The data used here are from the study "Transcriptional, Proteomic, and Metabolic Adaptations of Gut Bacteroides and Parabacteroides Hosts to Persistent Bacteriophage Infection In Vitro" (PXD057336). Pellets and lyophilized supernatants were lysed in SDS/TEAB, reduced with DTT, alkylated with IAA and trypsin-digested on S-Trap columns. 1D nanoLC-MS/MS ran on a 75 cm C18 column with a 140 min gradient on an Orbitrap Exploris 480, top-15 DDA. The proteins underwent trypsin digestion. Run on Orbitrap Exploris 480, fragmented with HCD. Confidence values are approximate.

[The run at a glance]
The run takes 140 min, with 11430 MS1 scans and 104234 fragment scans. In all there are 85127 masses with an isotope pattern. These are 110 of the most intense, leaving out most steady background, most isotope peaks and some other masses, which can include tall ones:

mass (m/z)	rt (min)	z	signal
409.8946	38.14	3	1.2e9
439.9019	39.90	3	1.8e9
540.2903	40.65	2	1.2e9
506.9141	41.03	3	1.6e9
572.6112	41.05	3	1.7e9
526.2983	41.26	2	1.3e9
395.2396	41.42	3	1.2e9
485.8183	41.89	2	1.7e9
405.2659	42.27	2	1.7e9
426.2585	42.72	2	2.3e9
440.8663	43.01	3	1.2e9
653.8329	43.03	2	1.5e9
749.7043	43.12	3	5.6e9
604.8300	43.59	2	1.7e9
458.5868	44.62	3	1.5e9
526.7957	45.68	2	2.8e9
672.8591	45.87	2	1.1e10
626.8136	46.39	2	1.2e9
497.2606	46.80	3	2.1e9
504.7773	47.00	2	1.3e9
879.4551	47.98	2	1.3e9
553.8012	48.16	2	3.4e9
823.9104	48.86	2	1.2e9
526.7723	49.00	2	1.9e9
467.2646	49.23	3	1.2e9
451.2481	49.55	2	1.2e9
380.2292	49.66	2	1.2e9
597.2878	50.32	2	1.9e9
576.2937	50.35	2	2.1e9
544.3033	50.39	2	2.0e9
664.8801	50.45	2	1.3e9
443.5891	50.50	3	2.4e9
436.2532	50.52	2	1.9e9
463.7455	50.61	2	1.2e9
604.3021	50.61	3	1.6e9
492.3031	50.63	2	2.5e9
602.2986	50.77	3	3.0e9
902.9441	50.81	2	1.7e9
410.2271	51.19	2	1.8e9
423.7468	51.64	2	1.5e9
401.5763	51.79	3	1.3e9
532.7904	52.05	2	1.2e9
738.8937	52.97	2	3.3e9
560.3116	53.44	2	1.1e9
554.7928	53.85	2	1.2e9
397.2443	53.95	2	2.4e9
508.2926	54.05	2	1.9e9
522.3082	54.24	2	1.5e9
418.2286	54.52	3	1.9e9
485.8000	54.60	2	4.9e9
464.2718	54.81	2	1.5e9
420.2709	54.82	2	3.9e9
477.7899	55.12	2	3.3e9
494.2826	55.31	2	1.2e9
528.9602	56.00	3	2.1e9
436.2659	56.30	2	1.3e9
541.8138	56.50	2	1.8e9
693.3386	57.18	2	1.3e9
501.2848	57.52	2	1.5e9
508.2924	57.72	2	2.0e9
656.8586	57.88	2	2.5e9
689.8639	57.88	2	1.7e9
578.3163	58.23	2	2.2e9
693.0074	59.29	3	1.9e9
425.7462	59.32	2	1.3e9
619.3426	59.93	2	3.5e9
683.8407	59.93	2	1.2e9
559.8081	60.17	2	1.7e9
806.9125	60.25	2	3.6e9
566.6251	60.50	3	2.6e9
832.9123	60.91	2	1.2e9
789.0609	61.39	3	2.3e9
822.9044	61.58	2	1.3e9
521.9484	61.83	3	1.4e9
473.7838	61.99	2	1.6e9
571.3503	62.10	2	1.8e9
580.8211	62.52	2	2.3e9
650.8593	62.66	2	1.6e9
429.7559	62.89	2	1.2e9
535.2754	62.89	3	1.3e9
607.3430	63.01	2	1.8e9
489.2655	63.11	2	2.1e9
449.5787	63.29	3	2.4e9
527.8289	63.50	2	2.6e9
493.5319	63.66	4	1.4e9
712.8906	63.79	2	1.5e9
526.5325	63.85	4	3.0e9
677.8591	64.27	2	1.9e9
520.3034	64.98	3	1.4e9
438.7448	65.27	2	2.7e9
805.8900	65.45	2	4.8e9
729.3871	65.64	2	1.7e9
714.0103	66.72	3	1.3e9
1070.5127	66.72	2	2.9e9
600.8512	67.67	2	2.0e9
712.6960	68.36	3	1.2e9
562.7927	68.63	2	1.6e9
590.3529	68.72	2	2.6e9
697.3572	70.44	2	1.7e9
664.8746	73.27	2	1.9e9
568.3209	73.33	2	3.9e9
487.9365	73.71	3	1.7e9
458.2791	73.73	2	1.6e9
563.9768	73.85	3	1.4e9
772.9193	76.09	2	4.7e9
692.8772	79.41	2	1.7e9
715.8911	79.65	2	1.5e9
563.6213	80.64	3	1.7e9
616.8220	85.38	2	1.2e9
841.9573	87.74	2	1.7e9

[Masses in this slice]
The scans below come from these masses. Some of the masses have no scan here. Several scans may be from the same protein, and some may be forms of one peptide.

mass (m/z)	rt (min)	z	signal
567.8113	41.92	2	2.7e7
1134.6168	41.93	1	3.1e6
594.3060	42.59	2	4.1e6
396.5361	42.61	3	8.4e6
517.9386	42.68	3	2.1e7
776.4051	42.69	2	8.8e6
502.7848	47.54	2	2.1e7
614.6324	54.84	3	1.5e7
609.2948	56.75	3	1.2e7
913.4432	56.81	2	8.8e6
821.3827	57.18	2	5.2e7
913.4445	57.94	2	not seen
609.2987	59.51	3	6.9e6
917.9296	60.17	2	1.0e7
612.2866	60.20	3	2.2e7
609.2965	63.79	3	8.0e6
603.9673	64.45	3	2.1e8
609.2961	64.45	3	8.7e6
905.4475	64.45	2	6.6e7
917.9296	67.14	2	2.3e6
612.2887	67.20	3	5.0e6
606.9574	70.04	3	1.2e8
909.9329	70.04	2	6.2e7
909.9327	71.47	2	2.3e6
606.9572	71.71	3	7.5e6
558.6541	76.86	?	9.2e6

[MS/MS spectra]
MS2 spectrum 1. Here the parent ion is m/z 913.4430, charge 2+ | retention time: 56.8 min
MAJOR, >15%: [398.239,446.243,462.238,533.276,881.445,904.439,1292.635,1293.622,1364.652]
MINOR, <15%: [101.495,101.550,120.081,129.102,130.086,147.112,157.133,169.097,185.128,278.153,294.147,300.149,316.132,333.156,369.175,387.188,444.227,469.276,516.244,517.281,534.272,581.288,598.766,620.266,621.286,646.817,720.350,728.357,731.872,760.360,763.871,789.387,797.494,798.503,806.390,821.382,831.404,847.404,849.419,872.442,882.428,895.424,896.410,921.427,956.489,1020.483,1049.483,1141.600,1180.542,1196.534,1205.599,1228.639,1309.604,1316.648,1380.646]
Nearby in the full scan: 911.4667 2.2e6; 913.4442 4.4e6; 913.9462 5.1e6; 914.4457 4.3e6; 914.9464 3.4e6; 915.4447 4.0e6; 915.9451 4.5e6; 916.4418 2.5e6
Top hit: ALDSFSGKDQM(+15.99)IAPAMK - moderate; ALDSFSGKDQMIAPAM(+15.99)K - very low
The doubt is over which residue is modified.
Explained peaks (first sequence): F immonium (120.081), y1-18 (129.102), y1-17 (130.086), y1 (147.112), a2 (157.133), internal AP (169.097), b2 (185.128), y2 (278.153), b4-18 (369.175), b4 (387.188), y4 (446.243), b5-18 (516.244), y5 (517.281), b11^2+ (598.766), b6 (621.286), y12^2+ (646.817), y13^2+ (720.350), y14-64^2+ (731.872), y14^2+ (763.871), b8-17 (789.387), y15^2+ (821.382), parent-64^2+ (881.445), parent-18^2+ (904.439), b9 (921.427), y9-64 (956.489), y9 (1020.483), b10 (1049.483), y11-64 (1141.600), b11 (1196.534), y11 (1205.599), y12-64 (1228.639), y12 (1292.635), b12 (1309.604), b13-64 (1316.648), b13 (1380.646)

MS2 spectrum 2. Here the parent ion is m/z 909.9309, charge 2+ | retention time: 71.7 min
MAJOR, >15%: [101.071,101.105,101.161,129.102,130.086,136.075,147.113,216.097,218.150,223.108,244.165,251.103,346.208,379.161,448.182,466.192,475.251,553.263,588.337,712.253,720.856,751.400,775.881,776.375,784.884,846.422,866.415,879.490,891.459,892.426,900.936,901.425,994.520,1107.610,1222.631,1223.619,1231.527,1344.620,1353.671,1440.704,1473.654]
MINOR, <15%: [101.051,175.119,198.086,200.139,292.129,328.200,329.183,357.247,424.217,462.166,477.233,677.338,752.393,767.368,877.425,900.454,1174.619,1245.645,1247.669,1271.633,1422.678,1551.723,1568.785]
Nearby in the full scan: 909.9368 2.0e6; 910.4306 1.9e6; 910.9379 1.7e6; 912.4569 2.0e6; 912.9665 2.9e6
Top hit: SYQSMDIDKYIEQAK - very high
Explained peaks: Q immonium (101.071), y1-18 (129.102), y1-17 (130.086), Y immonium (136.075), y1 (147.113), internal QS-18 (198.086), y2-18 (200.139), internal QS (216.097), y2 (218.150), a2 (223.108), b2 (251.103), internal YQ (292.129), y3-18 (328.200), y3-17 (329.183), y3 (346.208), b3 (379.161), b4-18 (448.182), internal QSMD (462.166), b4 (466.192), y4 (475.251), y5 (588.337), y11^2+ (677.338), y12^2+ (720.856), y6 (751.400), y13-18^2+ (775.881), y13-17^2+ (776.375), y13^2+ (784.884), y14^2+ (866.415), y7 (879.490), parent-17^2+ (901.425), y8 (994.520), y9 (1107.610), y10 (1222.631), b10 (1231.527), b11 (1344.620), y11 (1353.671), y12 (1440.704), b12 (1473.654), y13-17 (1551.723)

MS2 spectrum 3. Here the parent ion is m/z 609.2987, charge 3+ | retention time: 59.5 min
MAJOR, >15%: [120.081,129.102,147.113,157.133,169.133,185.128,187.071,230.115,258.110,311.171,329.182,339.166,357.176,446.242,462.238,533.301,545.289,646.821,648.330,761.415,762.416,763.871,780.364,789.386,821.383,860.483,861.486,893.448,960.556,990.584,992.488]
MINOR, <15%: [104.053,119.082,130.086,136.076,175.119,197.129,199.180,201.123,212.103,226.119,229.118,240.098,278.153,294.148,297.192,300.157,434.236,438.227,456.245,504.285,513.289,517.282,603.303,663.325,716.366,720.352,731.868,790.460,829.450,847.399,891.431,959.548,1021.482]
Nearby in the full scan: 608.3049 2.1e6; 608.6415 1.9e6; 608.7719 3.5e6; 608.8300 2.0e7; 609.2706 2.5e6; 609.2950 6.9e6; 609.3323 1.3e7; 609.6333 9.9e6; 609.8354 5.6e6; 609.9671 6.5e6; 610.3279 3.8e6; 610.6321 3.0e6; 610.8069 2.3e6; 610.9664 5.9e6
Top hit: ALDSFSGKDQM(+15.99)IAPAMK - very high
Explained peaks: M immonium (104.053), F immonium (120.081), y1-18 (129.102), y1-17 (130.086), y1 (147.113), a2 (157.133), b2 (185.128), y2 (278.153), b3 (300.157), y4 (446.242), y5 (517.282), y11^2+ (603.303), y12^2+ (646.821), y13^2+ (720.352), y14-64^2+ (731.868), y14^2+ (763.871), y15-64^2+ (789.386), y15^2+ (821.383)

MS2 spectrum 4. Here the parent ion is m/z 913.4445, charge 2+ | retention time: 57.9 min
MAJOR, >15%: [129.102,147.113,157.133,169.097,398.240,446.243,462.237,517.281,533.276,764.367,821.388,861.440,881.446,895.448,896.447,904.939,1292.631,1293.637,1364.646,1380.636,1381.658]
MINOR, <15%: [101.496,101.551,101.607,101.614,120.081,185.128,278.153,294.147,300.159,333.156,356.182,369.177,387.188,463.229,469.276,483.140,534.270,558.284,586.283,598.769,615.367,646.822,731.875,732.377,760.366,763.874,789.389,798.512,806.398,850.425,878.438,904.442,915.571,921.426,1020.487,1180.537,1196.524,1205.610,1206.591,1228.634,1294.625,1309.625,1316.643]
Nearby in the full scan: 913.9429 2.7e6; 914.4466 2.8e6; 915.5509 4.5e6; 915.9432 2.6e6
Same neutral mass as scan 3, in a different charge state, but 2 min earlier. Shared peaks include scan 3's b3, y1, y2, y4, y5, y12^2+, y14^2+ and y15^2+.
Top hit: ALDSFSGKDQM(+15.99)IAPAMK - very high
Explained peaks: F immonium (120.081), y1-18 (129.102), y1 (147.113), a2 (157.133), internal AP (169.097), b2 (185.128), y2 (278.153), b3 (300.159), b4-18 (369.177), b4 (387.188), y4 (446.243), y5 (517.281), b11^2+ (598.769), y12^2+ (646.822), y14-64^2+ (731.875), y14-64^2+ isotope (732.377), y7-17 (760.366), y14^2+ (763.874), b8-17 (789.389), b8 (806.398), y15^2+ (821.388), parent-64^2+ (881.446), parent-18^2+ (904.442), parent-17^2+ (904.939), b9 (921.426), y9 (1020.487), b11 (1196.524), y11 (1205.610), y12-64 (1228.634), y12 (1292.631), y12 isotope (1293.637), b12 (1309.625), b13-64 (1316.643), b13 (1380.636)

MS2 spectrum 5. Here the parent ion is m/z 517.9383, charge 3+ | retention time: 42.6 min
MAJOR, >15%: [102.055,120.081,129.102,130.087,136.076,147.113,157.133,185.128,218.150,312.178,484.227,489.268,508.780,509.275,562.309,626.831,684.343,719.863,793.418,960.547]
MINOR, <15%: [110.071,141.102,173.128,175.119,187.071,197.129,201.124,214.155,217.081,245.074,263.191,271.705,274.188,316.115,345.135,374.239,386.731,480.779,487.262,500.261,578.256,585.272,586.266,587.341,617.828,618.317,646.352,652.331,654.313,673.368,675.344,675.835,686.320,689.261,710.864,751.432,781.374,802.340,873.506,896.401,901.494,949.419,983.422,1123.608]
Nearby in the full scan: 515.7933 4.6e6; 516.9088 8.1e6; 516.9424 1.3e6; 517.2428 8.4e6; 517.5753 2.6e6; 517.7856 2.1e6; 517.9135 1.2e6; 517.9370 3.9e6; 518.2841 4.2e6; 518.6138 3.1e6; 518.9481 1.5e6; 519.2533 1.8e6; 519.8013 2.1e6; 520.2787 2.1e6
Top hit: IADEYSGTKAANLAK - very high
Explained peaks: E immonium (102.055), y1-18 (129.102), y1-17 (130.087), Y immonium (136.076), y1 (147.113), a2 (157.133), b2 (185.128), internal AD (187.071), y2-17 (201.124), y2 (218.150), internal ADE (316.115), y10^2+ (480.779), y11^2+ (562.309), y12-18^2+ (617.828), y12-17^2+ (618.317), y12^2+ (626.831), y13-18^2+ (675.344), y13-17^2+ (675.835), y13^2+ (684.343), y14-18^2+ (710.864), y14^2+ (719.863), y10 (960.547), y11 (1123.608)

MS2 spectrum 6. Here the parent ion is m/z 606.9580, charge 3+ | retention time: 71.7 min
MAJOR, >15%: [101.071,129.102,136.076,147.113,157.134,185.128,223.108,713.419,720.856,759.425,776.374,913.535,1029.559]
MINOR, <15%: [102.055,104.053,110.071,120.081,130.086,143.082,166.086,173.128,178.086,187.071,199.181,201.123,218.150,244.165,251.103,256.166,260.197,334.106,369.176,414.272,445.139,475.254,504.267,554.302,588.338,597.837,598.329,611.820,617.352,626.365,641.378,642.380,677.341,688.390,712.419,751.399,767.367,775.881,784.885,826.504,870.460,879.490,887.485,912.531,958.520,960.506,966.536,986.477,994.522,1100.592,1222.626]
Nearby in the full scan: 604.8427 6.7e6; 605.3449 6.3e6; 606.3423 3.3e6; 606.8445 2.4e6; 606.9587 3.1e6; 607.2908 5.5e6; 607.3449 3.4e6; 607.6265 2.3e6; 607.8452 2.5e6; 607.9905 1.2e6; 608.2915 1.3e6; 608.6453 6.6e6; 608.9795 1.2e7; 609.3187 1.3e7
Same neutral mass as scan 2, at another charge and at about the same time. Shared peaks include scan 2's y5, y6, y7, y8, y10, y11^2+, y12^2+ and y13^2+.
Top hit: SYQSMDIDKYIEQAK - very high
Explained peaks: Q immonium (101.071), E immonium (102.055), M immonium (104.053), y1-18 (129.102), y1-17 (130.086), Y immonium (136.076), y1 (147.113), y2-17 (201.123), y2 (218.150), a2 (223.108), b2 (251.103), internal SMD (334.106), y4 (475.254), y9^2+ (554.302), y5 (588.338), y10^2+ (611.820), y11^2+ (677.341), y12^2+ (720.856), y6 (751.399), y13-18^2+ (775.881), y13-17^2+ (776.374), y13^2+ (784.885), y7 (879.490), y8 (994.522), y10 (1222.626)
Apparently also in the isolation window: LAAAQAAIEDLK/2 at m/z 607.34, with b2 (185.128), b3 (256.166), y2 (260.197), y4 (504.267), y5 (617.352), y6 (688.390), y7 (759.425), y8 (887.485), y9 (958.520), y10 (1029.559), y11 (1100.592)

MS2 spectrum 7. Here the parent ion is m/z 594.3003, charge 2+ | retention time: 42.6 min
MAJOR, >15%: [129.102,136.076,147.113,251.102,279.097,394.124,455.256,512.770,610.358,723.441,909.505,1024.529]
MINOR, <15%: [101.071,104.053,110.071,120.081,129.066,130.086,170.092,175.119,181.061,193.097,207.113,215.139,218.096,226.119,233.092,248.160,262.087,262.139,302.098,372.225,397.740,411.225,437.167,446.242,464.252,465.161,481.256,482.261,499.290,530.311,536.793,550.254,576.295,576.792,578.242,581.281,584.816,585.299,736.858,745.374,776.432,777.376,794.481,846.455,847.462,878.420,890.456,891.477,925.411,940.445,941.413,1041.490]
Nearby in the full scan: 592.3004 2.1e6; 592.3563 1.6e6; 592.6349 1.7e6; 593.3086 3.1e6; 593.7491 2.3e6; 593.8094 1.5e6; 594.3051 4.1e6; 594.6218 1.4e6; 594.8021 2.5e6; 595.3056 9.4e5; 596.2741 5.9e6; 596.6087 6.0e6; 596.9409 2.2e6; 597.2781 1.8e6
Top hit: YDDAIKAYTK - very high
Explained peaks: y1-18 (129.102), y1-17 (130.086), Y immonium (136.076), y1 (147.113), y2 (248.160), a2 (251.102), b2 (279.097), internal DDA (302.098), b3 (394.124), y7^2+ (397.740), y3 (411.225), a4 (437.167), y8^2+ (455.256), y4-18 (464.252), b4 (465.161), y4 (482.261), y9^2+ (512.770), a5 (550.254), b5 (578.242), parent-18^2+ (585.299), y5 (610.358), y6 (723.441), b7 (777.376), y7 (794.481), y8 (909.505), b8 (940.445), y9 (1024.529), b9 (1041.490)

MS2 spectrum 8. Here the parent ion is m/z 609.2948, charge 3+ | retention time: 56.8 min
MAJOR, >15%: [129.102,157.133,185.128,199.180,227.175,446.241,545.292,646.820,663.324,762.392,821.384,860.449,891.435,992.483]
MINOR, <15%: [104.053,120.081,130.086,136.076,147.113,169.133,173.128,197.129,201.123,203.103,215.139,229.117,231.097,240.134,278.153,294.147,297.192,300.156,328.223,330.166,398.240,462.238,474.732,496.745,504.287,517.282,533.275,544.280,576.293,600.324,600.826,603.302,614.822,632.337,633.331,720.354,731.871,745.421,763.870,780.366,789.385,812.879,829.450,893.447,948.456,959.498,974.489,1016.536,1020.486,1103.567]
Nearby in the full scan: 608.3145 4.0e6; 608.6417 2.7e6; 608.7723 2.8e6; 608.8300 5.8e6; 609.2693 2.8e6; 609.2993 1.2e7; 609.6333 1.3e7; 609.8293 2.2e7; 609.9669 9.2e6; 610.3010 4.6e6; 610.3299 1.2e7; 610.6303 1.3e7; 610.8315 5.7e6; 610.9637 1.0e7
Same precursor as scan 3, but 3 min earlier. The peaks in common include scan 3's y2, y4, y5, y11^2+, y12^2+, y13^2+, y14^2+ and y15^2+.
Top hit: ALDSFSGKDQM(+15.99)IAPAMK - low; ALDSFSGKDQMIAPAM(+15.99)K - low
The doubt is over which residue is modified.
Explained peaks (first sequence): M immonium (104.053), F immonium (120.081), y1-18 (129.102), y1-17 (130.086), y1 (147.113), a2 (157.133), b2 (185.128), internal APA (240.134), y2 (278.153), b3 (300.156), y4 (446.241), y5 (517.282), y11^2+ (603.302), y12-64^2+ (614.822), y12^2+ (646.820), y13^2+ (720.354), y14-64^2+ (731.871), y14^2+ (763.870), b8-17 (789.385), y15^2+ (821.384), y9 (1020.486)
Apparently also in the isolation window: LITEVSC(+57.02)AVAR/2 at m/z 609.83, with b2 (227.175), b3 (328.223), y5 (576.293), y6 (663.324), y7 (762.392), y8 (891.435), y9 (992.483)

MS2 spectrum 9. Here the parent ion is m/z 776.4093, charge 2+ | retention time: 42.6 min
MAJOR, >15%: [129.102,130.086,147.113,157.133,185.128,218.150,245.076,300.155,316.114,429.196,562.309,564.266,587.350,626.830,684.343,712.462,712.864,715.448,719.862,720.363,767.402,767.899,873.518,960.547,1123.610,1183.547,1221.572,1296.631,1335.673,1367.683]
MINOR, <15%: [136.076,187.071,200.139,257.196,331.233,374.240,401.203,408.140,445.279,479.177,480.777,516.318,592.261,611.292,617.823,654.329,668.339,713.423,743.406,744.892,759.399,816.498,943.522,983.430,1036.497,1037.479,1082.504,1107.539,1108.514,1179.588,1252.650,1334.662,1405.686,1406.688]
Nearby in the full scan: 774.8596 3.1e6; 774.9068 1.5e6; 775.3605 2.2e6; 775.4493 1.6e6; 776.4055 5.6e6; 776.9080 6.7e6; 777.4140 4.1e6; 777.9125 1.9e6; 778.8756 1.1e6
The same neutral mass as scan 5, at another charge and at about the same time. Recurring here: that scan's y2, y10, y10^2+, y11, y11^2+, y12^2+, y13^2+ and y14^2+.
Top hit: IADEYSGTKAANLAK - high
Explained peaks: y1-18 (129.102), y1-17 (130.086), Y immonium (136.076), y1 (147.113), a2 (157.133), b2 (185.128), internal AD (187.071), y2-18 (200.139), y2 (218.150), internal DE (245.076), b3 (300.155), internal ADE (316.114), y3 (331.233), a4 (401.203), internal DEY (408.140), b4 (429.196), y4 (445.279), internal ADEY (479.177), y10^2+ (480.777), y5 (516.318), y11^2+ (562.309), a5 (564.266), y6 (587.350), b5 (592.261), b12^2+ (611.292), y12-18^2+ (617.823), y12^2+ (626.830), y13^2+ (684.343), y7 (715.448), y14^2+ (719.862), y14^2+ isotope (720.363), parent-18^2+ (767.402), parent-17^2+ (767.899), y8 (816.498), y9 (873.518), y10-17 (943.522), y10 (960.547), b10 (1036.497), b11 (1107.539), y11 (1123.610), b12 (1221.572), y12 (1252.650), b13 (1334.662), y13 (1367.683), b14 (1405.686), b14 isotope (1406.688)

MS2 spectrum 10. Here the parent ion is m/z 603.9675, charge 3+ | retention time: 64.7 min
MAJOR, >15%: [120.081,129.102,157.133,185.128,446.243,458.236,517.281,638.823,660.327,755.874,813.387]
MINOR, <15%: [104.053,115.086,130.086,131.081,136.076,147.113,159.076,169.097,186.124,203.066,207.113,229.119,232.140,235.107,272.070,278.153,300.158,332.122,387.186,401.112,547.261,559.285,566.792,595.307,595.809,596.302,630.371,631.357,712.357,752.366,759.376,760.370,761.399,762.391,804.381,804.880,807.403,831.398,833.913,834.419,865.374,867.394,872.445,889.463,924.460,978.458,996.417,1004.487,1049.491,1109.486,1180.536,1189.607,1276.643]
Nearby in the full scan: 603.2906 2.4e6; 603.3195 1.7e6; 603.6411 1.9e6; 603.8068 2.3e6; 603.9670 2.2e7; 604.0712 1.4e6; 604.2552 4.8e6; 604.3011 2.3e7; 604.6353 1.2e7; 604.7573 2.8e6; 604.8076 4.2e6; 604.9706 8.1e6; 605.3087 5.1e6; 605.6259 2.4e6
Relative to scan 3, this peptide measures about 15.99 Da lighter. Shared peaks include scan 3's b2, b3, y1, y2, y4 and y5. Moved by the same mass, divided by the ion's charge: scan 3's y11^2+ to 595.307, y12^2+ to 638.823, y13^2+ to 712.357, y14^2+ to 755.874, y15^2+ to 813.387.
Top hit: ALDSFSGKDQMIAPAMK - very high
Explained peaks: M immonium (104.053), F immonium (120.081), y1-18 (129.102), y1-17 (130.086), y1 (147.113), a2 (157.133), internal AP (169.097), b2 (185.128), internal GK (186.124), internal DS (203.066), internal SF-28 (207.113), internal LD (229.119), internal SF (235.107), y2 (278.153), b3 (300.158), b4 (387.186), y4 (446.243), y5 (517.281), y10^2+ (566.792), y11^2+ (595.307), y11^2+ isotope (595.809), y6 (630.371), y12^2+ (638.823), y13^2+ (712.357), y14^2+ (755.874), y7 (761.399), y15-18^2+ (804.381), y15-17^2+ (804.880), y15^2+ (813.387), y8-17 (872.445), y8 (889.463), y9 (1004.487), b10 (1049.491), b11 (1180.536), y11 (1189.607), y12 (1276.643)

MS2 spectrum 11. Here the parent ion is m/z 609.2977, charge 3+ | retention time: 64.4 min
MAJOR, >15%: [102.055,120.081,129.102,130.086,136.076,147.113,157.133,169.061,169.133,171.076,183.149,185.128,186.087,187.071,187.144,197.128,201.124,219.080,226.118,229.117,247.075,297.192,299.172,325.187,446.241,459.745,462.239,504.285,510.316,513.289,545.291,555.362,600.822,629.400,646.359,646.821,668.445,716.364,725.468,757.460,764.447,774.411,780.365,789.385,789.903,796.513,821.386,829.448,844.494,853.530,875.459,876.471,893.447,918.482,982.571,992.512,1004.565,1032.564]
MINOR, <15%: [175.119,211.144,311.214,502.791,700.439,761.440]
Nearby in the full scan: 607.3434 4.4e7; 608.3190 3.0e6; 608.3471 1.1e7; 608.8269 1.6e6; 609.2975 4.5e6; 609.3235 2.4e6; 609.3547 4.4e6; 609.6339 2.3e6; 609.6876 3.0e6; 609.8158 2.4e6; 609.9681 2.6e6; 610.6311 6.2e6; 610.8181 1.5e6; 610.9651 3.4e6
The same precursor as scan 3, but 5 min later. A modification may sit on another residue here, which would move the fragments between the two sites. The peaks in common include scan 3's b2, y1, y12^2+ and y15^2+.
Top hit: ALDSFSGKDQMIAPAM(+15.99)K - high
Explained peaks: F immonium (120.081), y1-18 (129.102), y1-17 (130.086), y1 (147.113), a2 (157.133), b2 (185.128), y4 (462.239), y6 (646.359), y12^2+ (646.821), b8-17 (789.385), y15^2+ (821.386)
Apparently also in the isolation window: AGPVLM(+15.99)EPIM(+15.99)K/2 at m/z 609.32, with b3 (226.118), b4 (325.187), y4 (504.285), y6 (780.365), y7 (893.447), y8 (992.512)

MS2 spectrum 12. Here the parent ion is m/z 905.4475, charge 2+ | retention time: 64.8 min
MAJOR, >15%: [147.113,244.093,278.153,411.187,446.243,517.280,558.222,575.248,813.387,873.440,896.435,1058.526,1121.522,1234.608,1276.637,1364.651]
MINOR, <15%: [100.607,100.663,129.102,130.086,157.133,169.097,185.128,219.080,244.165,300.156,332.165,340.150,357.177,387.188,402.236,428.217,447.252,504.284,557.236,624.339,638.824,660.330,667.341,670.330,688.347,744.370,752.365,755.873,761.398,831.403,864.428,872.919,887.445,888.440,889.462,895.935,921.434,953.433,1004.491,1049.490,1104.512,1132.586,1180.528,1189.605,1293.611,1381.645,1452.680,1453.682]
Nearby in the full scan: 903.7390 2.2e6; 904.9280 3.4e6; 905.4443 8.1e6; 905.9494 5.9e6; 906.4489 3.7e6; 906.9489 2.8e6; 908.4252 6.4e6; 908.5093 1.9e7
The same neutral mass as scan 10, at another charge and at about the same time. Shared peaks include that scan's y7, y8, y9, y11, y12, y12^2+, y14^2+ and y15^2+.
Top hit: ALDSFSGKDQMIAPAMK - very high
Explained peaks: y1-18 (129.102), y1-17 (130.086), y1 (147.113), a2 (157.133), internal AP (169.097), b2 (185.128), y2 (278.153), b3 (300.156), y3-17 (332.165), b4 (387.188), y4 (446.243), y5 (517.280), y12^2+ (638.824), y14^2+ (755.873), y7 (761.398), y15^2+ (813.387), y8 (889.462), parent-18^2+ (896.435), b9 (921.434), y9 (1004.491), b10 (1049.490), y10 (1132.586), b11 (1180.528), y11 (1189.605), y12 (1276.637), b12 (1293.611), b13 (1364.651)
Apparently also in the isolation window: QDIAM(+15.99)LPAGNDYSQAAK/2 at m/z 904.93, with b2 (244.093), b3 (357.177), b4 (428.217), b5 (575.248), y6 (667.341), y9 (953.433), y11 (1121.522), y12 (1234.608), y13 (1381.645), y14 (1452.680)

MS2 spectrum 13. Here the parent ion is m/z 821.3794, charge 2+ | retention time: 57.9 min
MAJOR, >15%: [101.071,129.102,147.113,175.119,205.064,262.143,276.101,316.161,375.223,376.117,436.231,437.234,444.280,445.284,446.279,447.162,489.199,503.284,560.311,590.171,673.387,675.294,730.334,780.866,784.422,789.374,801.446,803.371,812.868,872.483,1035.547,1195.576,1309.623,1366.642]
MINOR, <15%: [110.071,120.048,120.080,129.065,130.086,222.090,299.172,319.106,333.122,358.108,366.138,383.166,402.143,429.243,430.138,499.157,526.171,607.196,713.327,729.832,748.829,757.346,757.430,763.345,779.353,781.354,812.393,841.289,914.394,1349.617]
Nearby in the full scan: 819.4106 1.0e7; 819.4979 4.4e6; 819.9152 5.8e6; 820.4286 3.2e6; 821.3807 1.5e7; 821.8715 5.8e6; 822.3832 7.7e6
Top hit: GAM(+15.99)GNC(+57.02)YAQLGQLDK - high
Explained peaks: a2 (101.071), b2 (129.065), y1-18 (129.102), y1-17 (130.086), y1 (147.113), internal M(+15.99)G (205.064), b3 (276.101), internal QLG (299.172), internal M(+15.99)GN (319.106), b4 (333.122), y3 (375.223), b5-64 (383.166), b5-17 (430.138), b5 (447.162), y4 (503.284), b6-17 (590.171), b6 (607.196), y6 (673.387), y13-17^2+ (748.829), y13^2+ (757.346), y7-17 (784.422), parent-64^2+ (789.374), y7 (801.446), b8 (841.289), y8 (872.483), y9 (1035.547), y10 (1195.576), y11 (1309.623), y12-17 (1349.617), y12 (1366.642)

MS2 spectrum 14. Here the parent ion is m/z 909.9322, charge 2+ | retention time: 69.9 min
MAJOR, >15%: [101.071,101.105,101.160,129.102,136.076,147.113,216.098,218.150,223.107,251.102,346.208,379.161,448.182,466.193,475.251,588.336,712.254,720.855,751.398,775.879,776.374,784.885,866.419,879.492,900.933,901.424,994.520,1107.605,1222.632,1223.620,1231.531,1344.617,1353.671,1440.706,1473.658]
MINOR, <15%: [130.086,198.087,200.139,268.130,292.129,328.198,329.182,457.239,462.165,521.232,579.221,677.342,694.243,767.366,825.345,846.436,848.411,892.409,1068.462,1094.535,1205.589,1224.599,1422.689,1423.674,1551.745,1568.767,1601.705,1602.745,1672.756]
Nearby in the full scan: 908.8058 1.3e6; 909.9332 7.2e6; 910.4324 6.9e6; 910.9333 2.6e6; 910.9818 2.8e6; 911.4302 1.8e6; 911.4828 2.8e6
Same neutral mass as scan 6, in a different charge state, but 2 min earlier. Shared peaks include scan 6's y5, y6, y7, y8, y10, y11^2+, y12^2+ and y13^2+.
Top hit: SYQSMDIDKYIEQAK - very high
Explained peaks: Q immonium (101.071), y1-18 (129.102), y1-17 (130.086), Y immonium (136.076), y1 (147.113), internal QS-18 (198.087), y2-18 (200.139), internal QS (216.098), y2 (218.150), a2 (223.107), b2 (251.102), internal YQ (292.129), y3-18 (328.198), y3-17 (329.182), y3 (346.208), b3 (379.161), b4-18 (448.182), y4-18 (457.239), internal QSMD (462.165), b4 (466.193), y4 (475.251), b5-18 (579.221), y5 (588.336), y11^2+ (677.342), b6-18 (694.243), b6 (712.254), y12^2+ (720.855), y6 (751.398), y13-18^2+ (775.879), y13-17^2+ (776.374), y13^2+ (784.885), b7 (825.345), y14^2+ (866.419), y7 (879.492), parent-18^2+ (900.933), parent-17^2+ (901.424), y8 (994.520), b9 (1068.462), y9 (1107.605), y10 (1222.632), b10 (1231.531), b11 (1344.617), y11 (1353.671), y12-18 (1422.689), y12-17 (1423.674), y12 (1440.706), b12 (1473.658), y13-17 (1551.745), y13 (1568.767), b13 (1601.705), b14 (1672.756)

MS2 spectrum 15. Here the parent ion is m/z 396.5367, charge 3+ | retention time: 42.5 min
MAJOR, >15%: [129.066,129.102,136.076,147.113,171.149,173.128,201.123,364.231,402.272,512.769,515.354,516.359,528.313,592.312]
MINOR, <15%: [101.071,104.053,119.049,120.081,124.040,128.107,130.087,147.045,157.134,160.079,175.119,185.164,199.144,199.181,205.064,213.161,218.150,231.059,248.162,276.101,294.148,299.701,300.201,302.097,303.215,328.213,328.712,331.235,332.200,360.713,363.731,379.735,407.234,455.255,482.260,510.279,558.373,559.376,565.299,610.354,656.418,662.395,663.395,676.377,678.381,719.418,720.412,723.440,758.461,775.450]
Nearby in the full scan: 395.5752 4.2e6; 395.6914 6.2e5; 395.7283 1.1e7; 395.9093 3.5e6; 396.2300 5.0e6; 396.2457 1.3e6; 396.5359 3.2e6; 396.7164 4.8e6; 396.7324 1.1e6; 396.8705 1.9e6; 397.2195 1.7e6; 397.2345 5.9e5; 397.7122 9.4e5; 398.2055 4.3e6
The same neutral mass as scan 7, in a different charge state and at about the same time. Recurring here: that scan's y1, y2, y4, y5, y6, y8^2+ and y9^2+.
Top hit: YDDAIKAYTK - very high
Explained peaks: y1-18 (129.102), y1-17 (130.087), Y immonium (136.076), y1 (147.113), y2 (248.162), internal DDA (302.097), y8^2+ (455.255), y4 (482.260), y9^2+ (512.769), y5 (610.354), y6 (723.440)
Apparently also in the isolation window: AGM(+15.99)IALAK/2 at m/z 395.73, with b2 (129.066), y2 (218.150), b3 (276.101), y3 (331.235), y4 (402.272), y5 (515.354)

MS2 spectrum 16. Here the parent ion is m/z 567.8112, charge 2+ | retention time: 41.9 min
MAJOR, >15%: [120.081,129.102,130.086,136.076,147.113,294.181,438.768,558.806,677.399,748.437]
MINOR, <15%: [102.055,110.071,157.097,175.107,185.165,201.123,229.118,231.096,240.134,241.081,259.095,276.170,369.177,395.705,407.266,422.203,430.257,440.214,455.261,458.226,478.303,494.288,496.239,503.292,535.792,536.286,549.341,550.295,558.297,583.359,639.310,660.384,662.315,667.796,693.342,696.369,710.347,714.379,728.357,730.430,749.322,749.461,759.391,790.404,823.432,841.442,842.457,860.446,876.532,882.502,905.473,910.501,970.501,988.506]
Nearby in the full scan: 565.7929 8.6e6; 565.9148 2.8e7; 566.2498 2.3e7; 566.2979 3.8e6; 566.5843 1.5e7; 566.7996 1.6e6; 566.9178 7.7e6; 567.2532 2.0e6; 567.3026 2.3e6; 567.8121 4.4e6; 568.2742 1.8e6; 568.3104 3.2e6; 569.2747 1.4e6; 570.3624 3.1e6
Top hit: EEKAQAALFK - very high
Explained peaks: a1 (102.055), F immonium (120.081), y1-18 (129.102), y1-17 (130.086), y1 (147.113), a2 (231.096), b2-18 (241.081), b2 (259.095), y2-18 (276.170), y2 (294.181), b3-18 (369.177), y3 (407.266), y8-17^2+ (430.257), y8^2+ (438.768), b4-18 (440.214), b4 (458.226), y4 (478.303), y9-18^2+ (494.288), y9^2+ (503.292), y5 (549.341), parent-18^2+ (558.806), b6-18 (639.310), y6 (677.399), b7-18 (710.347), b7 (728.357), y7 (748.437), b8-18 (823.432), b8 (841.442), y8 (876.532), b9-18 (970.501), b9 (988.506)

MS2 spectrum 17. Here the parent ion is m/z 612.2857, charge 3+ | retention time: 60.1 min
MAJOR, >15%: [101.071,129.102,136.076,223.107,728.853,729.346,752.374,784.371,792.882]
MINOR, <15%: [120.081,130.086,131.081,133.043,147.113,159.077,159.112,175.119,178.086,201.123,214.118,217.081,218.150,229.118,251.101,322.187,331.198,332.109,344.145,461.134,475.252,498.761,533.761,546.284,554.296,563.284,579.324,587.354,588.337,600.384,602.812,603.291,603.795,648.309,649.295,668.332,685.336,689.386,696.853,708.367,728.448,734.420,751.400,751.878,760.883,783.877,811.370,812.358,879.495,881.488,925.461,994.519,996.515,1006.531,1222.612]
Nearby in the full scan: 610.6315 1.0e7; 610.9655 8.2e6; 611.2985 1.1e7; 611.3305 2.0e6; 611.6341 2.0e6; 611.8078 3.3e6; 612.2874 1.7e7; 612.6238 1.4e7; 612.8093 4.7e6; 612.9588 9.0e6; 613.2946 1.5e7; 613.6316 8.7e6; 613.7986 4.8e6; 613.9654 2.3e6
Against scan 6, the neutral mass is about 15.98 Da heavier. Recurring here: that scan's b2, y1, y2, y4, y5, y6, y7 and y8. Shifted by that mass, divided by the ion's charge: that scan's y11^2+ to 685.336, y12^2+ to 728.853, y13^2+ to 792.882.
Top hit: SYQSM(+15.99)DIDKYIEQAK - high
Explained peaks: Q immonium (101.071), y1-18 (129.102), y1-17 (130.086), Y immonium (136.076), y1 (147.113), y2-17 (201.123), y2 (218.150), a2 (223.107), internal DI (229.118), b2 (251.101), internal DID (344.145), y4 (475.252), y5 (588.337), y10-18^2+ (602.812), y11^2+ (685.336), y12-64^2+ (696.853), y12^2+ (728.853), y6 (751.400), y13-64^2+ (760.883), y13-18^2+ (783.877), y13-17^2+ (784.371), y13^2+ (792.882), y7 (879.495), y8 (994.519)

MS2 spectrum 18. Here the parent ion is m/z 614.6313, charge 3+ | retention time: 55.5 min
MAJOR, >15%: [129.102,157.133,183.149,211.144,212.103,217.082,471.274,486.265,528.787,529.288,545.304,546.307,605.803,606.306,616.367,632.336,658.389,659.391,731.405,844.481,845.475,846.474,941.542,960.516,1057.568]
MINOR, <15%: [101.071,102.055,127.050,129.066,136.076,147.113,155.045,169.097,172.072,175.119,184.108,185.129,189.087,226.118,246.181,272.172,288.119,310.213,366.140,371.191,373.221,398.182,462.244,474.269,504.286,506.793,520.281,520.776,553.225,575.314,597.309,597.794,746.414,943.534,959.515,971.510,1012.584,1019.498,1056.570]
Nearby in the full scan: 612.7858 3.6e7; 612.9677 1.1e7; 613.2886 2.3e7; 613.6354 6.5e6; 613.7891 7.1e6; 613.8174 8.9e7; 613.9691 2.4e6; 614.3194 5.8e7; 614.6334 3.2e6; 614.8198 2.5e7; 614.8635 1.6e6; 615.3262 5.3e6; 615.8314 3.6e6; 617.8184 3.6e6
Relative to scan 4, this peptide measures about 16.00 Da heavier. Recurring here: that scan's b2 and y1. Moved by the same mass: that scan's y4 to 462.244.
Top hit: ALDSFSGKDQM(+15.99)IAPAM(+15.99)K - low
Explained peaks: Q immonium (101.071), y1-18 (129.102), y1 (147.113), a2 (157.133), b2 (185.129), y4 (462.244)
Apparently also in the isolation window: SEAPIVGTGIER/2 at m/z 614.83, with y1 (175.119), b2 (217.082), b3 (288.119), y4 (474.269), y5 (575.314), y6 (632.336), y7 (731.405), y9 (941.542), y10 (1012.584)

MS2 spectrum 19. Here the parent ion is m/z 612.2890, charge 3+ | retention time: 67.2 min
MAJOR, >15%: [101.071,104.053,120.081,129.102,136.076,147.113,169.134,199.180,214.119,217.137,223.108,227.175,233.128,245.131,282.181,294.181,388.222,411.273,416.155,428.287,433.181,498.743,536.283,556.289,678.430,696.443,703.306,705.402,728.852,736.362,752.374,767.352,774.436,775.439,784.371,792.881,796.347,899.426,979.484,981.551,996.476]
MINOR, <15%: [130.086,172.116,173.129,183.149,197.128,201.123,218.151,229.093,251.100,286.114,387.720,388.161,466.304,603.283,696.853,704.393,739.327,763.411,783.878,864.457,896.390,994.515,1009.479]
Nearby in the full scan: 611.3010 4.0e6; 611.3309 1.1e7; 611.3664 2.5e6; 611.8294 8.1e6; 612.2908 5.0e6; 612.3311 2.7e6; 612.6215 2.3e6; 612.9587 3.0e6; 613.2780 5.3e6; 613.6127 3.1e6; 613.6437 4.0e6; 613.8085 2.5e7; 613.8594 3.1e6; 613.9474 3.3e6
Same precursor as scan 17, but 7 min later. Shared peaks include that scan's b2, y1, y2, y8, y12^2+ and y13^2+.
Top hit: SYQSM(+15.99)DIDKYIEQAK - high
Explained peaks: Q immonium (101.071), M immonium (104.053), y1-18 (129.102), y1-17 (130.086), Y immonium (136.076), y1 (147.113), y2-17 (201.123), y2 (218.151), a2 (223.108), b2 (251.100), y12-64^2+ (696.853), y12^2+ (728.852), y13-18^2+ (783.878), y13-17^2+ (784.371), y13^2+ (792.881), y8 (994.515)

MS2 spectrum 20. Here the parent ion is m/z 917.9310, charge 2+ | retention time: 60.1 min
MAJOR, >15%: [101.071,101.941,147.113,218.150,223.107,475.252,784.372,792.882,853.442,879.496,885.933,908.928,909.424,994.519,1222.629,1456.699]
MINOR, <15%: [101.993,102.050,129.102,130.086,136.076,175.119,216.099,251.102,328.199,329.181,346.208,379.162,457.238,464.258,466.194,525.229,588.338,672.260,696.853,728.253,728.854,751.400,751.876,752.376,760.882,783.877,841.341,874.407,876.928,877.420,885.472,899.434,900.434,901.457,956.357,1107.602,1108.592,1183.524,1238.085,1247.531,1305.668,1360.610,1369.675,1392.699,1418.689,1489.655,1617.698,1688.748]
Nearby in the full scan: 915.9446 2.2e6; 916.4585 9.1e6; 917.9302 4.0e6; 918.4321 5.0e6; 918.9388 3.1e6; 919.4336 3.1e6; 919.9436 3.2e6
Same neutral mass as scan 19, at another charge, but 7 min earlier. Shared peaks include scan 19's b2, y1, y2, y8, y12^2+ and y13^2+.
Top hit: SYQSM(+15.99)DIDKYIEQAK - very high
Explained peaks: Q immonium (101.071), y1-18 (129.102), y1-17 (130.086), Y immonium (136.076), y1 (147.113), internal QS (216.099), y2 (218.150), a2 (223.107), b2 (251.102), y3-18 (328.199), y3-17 (329.181), y3 (346.208), b3 (379.162), y4-18 (457.238), b4 (466.194), y4 (475.252), y5 (588.338), y12-64^2+ (696.853), b6 (728.253), y12^2+ (728.854), y6 (751.400), y13-64^2+ (760.882), y13-18^2+ (783.877), y13-17^2+ (784.372), y13^2+ (792.882), b7 (841.341), y14^2+ (874.407), y7 (879.496), parent-64^2+ (885.933), parent-18^2+ (908.928), parent-17^2+ (909.424), b8 (956.357), y8 (994.519), y9 (1107.602), b10-64 (1183.524), y10 (1222.629), b10 (1247.531), y11-64 (1305.668), b11 (1360.610), y11 (1369.675), y12-64 (1392.699), y12 (1456.699), b12 (1489.655), b13 (1617.698), b14 (1688.748)

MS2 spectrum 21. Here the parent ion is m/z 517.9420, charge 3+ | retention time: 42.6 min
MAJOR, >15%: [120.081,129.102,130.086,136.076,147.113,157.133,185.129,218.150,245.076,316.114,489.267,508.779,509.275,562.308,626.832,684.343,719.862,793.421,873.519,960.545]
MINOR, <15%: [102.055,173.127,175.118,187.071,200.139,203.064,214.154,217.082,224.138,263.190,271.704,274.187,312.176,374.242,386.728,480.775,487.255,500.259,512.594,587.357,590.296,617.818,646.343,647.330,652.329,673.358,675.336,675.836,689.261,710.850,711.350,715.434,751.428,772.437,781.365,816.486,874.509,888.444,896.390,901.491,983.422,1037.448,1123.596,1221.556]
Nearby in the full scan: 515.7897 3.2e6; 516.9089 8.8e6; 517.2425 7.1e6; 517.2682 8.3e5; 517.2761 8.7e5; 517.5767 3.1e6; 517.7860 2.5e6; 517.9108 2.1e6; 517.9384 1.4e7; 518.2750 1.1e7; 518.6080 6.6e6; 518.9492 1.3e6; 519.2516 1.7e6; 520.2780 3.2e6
Same neutral mass as scan 9, at another charge and at about the same time. The peaks in common include scan 9's y9, y10, y10^2+, y11, y11^2+, y12^2+, y13^2+ and y14^2+.
Top hit: IADEYSGTKAANLAK - high
Explained peaks: E immonium (102.055), y1-18 (129.102), y1-17 (130.086), Y immonium (136.076), y1 (147.113), a2 (157.133), b2 (185.129), internal AD (187.071), y2-18 (200.139), internal DE-28 (217.082), y2 (218.150), internal DE (245.076), internal ADE (316.114), y10^2+ (480.775), y11^2+ (562.308), y6 (587.357), y12-18^2+ (617.818), y12^2+ (626.832), y13-18^2+ (675.336), y13-17^2+ (675.836), y13^2+ (684.343), y14-18^2+ (710.850), y14-17^2+ (711.350), y7 (715.434), y14^2+ (719.862), y8 (816.486), y9 (873.519), y10 (960.545), y11 (1123.596), b12 (1221.556)

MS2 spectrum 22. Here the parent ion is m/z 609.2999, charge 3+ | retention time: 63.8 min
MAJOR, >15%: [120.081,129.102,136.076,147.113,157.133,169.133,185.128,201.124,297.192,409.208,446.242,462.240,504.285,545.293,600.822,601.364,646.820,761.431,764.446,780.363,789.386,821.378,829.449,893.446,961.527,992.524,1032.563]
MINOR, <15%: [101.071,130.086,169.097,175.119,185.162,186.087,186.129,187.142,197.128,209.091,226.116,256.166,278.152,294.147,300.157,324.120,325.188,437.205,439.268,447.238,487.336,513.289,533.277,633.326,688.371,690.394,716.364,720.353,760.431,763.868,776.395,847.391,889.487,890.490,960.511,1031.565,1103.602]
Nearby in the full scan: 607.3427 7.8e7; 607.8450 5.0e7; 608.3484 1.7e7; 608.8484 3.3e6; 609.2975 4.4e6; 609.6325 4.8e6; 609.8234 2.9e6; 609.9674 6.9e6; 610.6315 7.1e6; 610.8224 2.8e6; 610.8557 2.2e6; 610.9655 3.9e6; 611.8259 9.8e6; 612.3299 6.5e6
The same neutral mass as scan 4, at another charge, but 6 min later. A modification may sit on another residue here, which would move the fragments between the two sites. Recurring here: that scan's b2, b3, y1, y12^2+, y14^2+ and y15^2+.
Top hit: ALDSFSGKDQMIAPAM(+15.99)K - high; ALDSFSGKDQM(+15.99)IAPAMK - very low
The doubt is over which residue is modified.
Explained peaks (first sequence): Q immonium (101.071), F immonium (120.081), y1-18 (129.102), y1-17 (130.086), y1 (147.113), a2 (157.133), b2 (185.128), y2 (294.147), b3 (300.157), y4 (462.240), y5 (533.277), y12^2+ (646.820), y13^2+ (720.353), y14^2+ (763.868), b8-17 (789.386), y15^2+ (821.378)
Apparently also in the isolation window: AGPVLM(+15.99)EPIM(+15.99)K/2 at m/z 609.32, with b3 (226.116), b4 (325.188), y4 (504.285), y5 (633.326), y6 (780.363), y7 (893.446)

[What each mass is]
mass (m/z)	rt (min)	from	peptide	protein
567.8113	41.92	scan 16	EEKAQAALFK	Ancillary SecYEG translocon subunit/Cell division coordinator CpoB TPR domain-containing protein (A0A414LBW4)
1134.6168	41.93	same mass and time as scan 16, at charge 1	EEKAQAALFK	Ancillary SecYEG translocon subunit/Cell division coordinator CpoB TPR domain-containing protein (A0A414LBW4)
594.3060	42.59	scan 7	YDDAIKAYTK	Ancillary SecYEG translocon subunit/Cell division coordinator CpoB TPR domain-containing protein (A0A414LBW4)
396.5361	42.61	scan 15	YDDAIKAYTK	Ancillary SecYEG translocon subunit/Cell division coordinator CpoB TPR domain-containing protein (A0A414LBW4)
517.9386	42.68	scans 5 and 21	IADEYSGTKAANLAK	Ancillary SecYEG translocon subunit/Cell division coordinator CpoB TPR domain-containing protein (A0A414LBW4)
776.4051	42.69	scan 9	IADEYSGTKAANLAK	Ancillary SecYEG translocon subunit/Cell division coordinator CpoB TPR domain-containing protein (A0A414LBW4)
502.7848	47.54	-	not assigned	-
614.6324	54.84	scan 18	ALDSFSGKDQM(+15.99)IAPAM(+15.99)K (uncertain)	Ancillary SecYEG translocon subunit/Cell division coordinator CpoB TPR domain-containing protein (A0A414LBW4), if the peptide is right
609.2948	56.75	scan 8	ALDSFSGKDQM(+15.99)IAPAMK (site uncertain)	Ancillary SecYEG translocon subunit/Cell division coordinator CpoB TPR domain-containing protein (A0A414LBW4)
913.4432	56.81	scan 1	ALDSFSGKDQM(+15.99)IAPAMK (site uncertain)	Ancillary SecYEG translocon subunit/Cell division coordinator CpoB TPR domain-containing protein (A0A414LBW4)
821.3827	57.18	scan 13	GAM(+15.99)GNC(+57.02)YAQLGQLDK	Ancillary SecYEG translocon subunit/Cell division coordinator CpoB TPR domain-containing protein (A0A414LBW4)
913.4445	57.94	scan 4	ALDSFSGKDQM(+15.99)IAPAMK	Ancillary SecYEG translocon subunit/Cell division coordinator CpoB TPR domain-containing protein (A0A414LBW4)
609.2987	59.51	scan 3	ALDSFSGKDQM(+15.99)IAPAMK	Ancillary SecYEG translocon subunit/Cell division coordinator CpoB TPR domain-containing protein (A0A414LBW4)
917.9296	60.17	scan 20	SYQSM(+15.99)DIDKYIEQAK	Ancillary SecYEG translocon subunit/Cell division coordinator CpoB TPR domain-containing protein (A0A414LBW4)
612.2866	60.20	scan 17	SYQSM(+15.99)DIDKYIEQAK	Ancillary SecYEG translocon subunit/Cell division coordinator CpoB TPR domain-containing protein (A0A414LBW4)
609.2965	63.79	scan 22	ALDSFSGKDQMIAPAM(+15.99)K (site uncertain)	Ancillary SecYEG translocon subunit/Cell division coordinator CpoB TPR domain-containing protein (A0A414LBW4)
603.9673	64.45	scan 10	ALDSFSGKDQMIAPAMK	Ancillary SecYEG translocon subunit/Cell division coordinator CpoB TPR domain-containing protein (A0A414LBW4)
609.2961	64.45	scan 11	ALDSFSGKDQMIAPAM(+15.99)K	Ancillary SecYEG translocon subunit/Cell division coordinator CpoB TPR domain-containing protein (A0A414LBW4)
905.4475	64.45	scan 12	ALDSFSGKDQMIAPAMK	Ancillary SecYEG translocon subunit/Cell division coordinator CpoB TPR domain-containing protein (A0A414LBW4)
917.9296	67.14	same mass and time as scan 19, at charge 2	SYQSM(+15.99)DIDKYIEQAK	Ancillary SecYEG translocon subunit/Cell division coordinator CpoB TPR domain-containing protein (A0A414LBW4)
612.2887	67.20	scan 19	SYQSM(+15.99)DIDKYIEQAK	Ancillary SecYEG translocon subunit/Cell division coordinator CpoB TPR domain-containing protein (A0A414LBW4)
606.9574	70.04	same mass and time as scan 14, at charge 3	SYQSMDIDKYIEQAK	Ancillary SecYEG translocon subunit/Cell division coordinator CpoB TPR domain-containing protein (A0A414LBW4)
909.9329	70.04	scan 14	SYQSMDIDKYIEQAK	Ancillary SecYEG translocon subunit/Cell division coordinator CpoB TPR domain-containing protein (A0A414LBW4)
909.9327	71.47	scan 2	SYQSMDIDKYIEQAK	Ancillary SecYEG translocon subunit/Cell division coordinator CpoB TPR domain-containing protein (A0A414LBW4)
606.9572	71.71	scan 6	SYQSMDIDKYIEQAK	Ancillary SecYEG translocon subunit/Cell division coordinator CpoB TPR domain-containing protein (A0A414LBW4)
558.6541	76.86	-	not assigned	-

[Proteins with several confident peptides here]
- Scans 1, 2, 3, 4, 5, 6, 7, 8, 9, 10, 11, 12, 13, 14, 15, 16, 17, 19, 20, 21 and 22: 6 peptides of Ancillary SecYEG translocon subunit/Cell division coordinator CpoB TPR domain-containing protein (DW712_10835, A0A414LBW4, Bacteroides intestinalis). These scans cover residues 57-66, 93-107, 126-157, 192-201 and 209-223 of its 227 residues. Scan 18 may belong here too.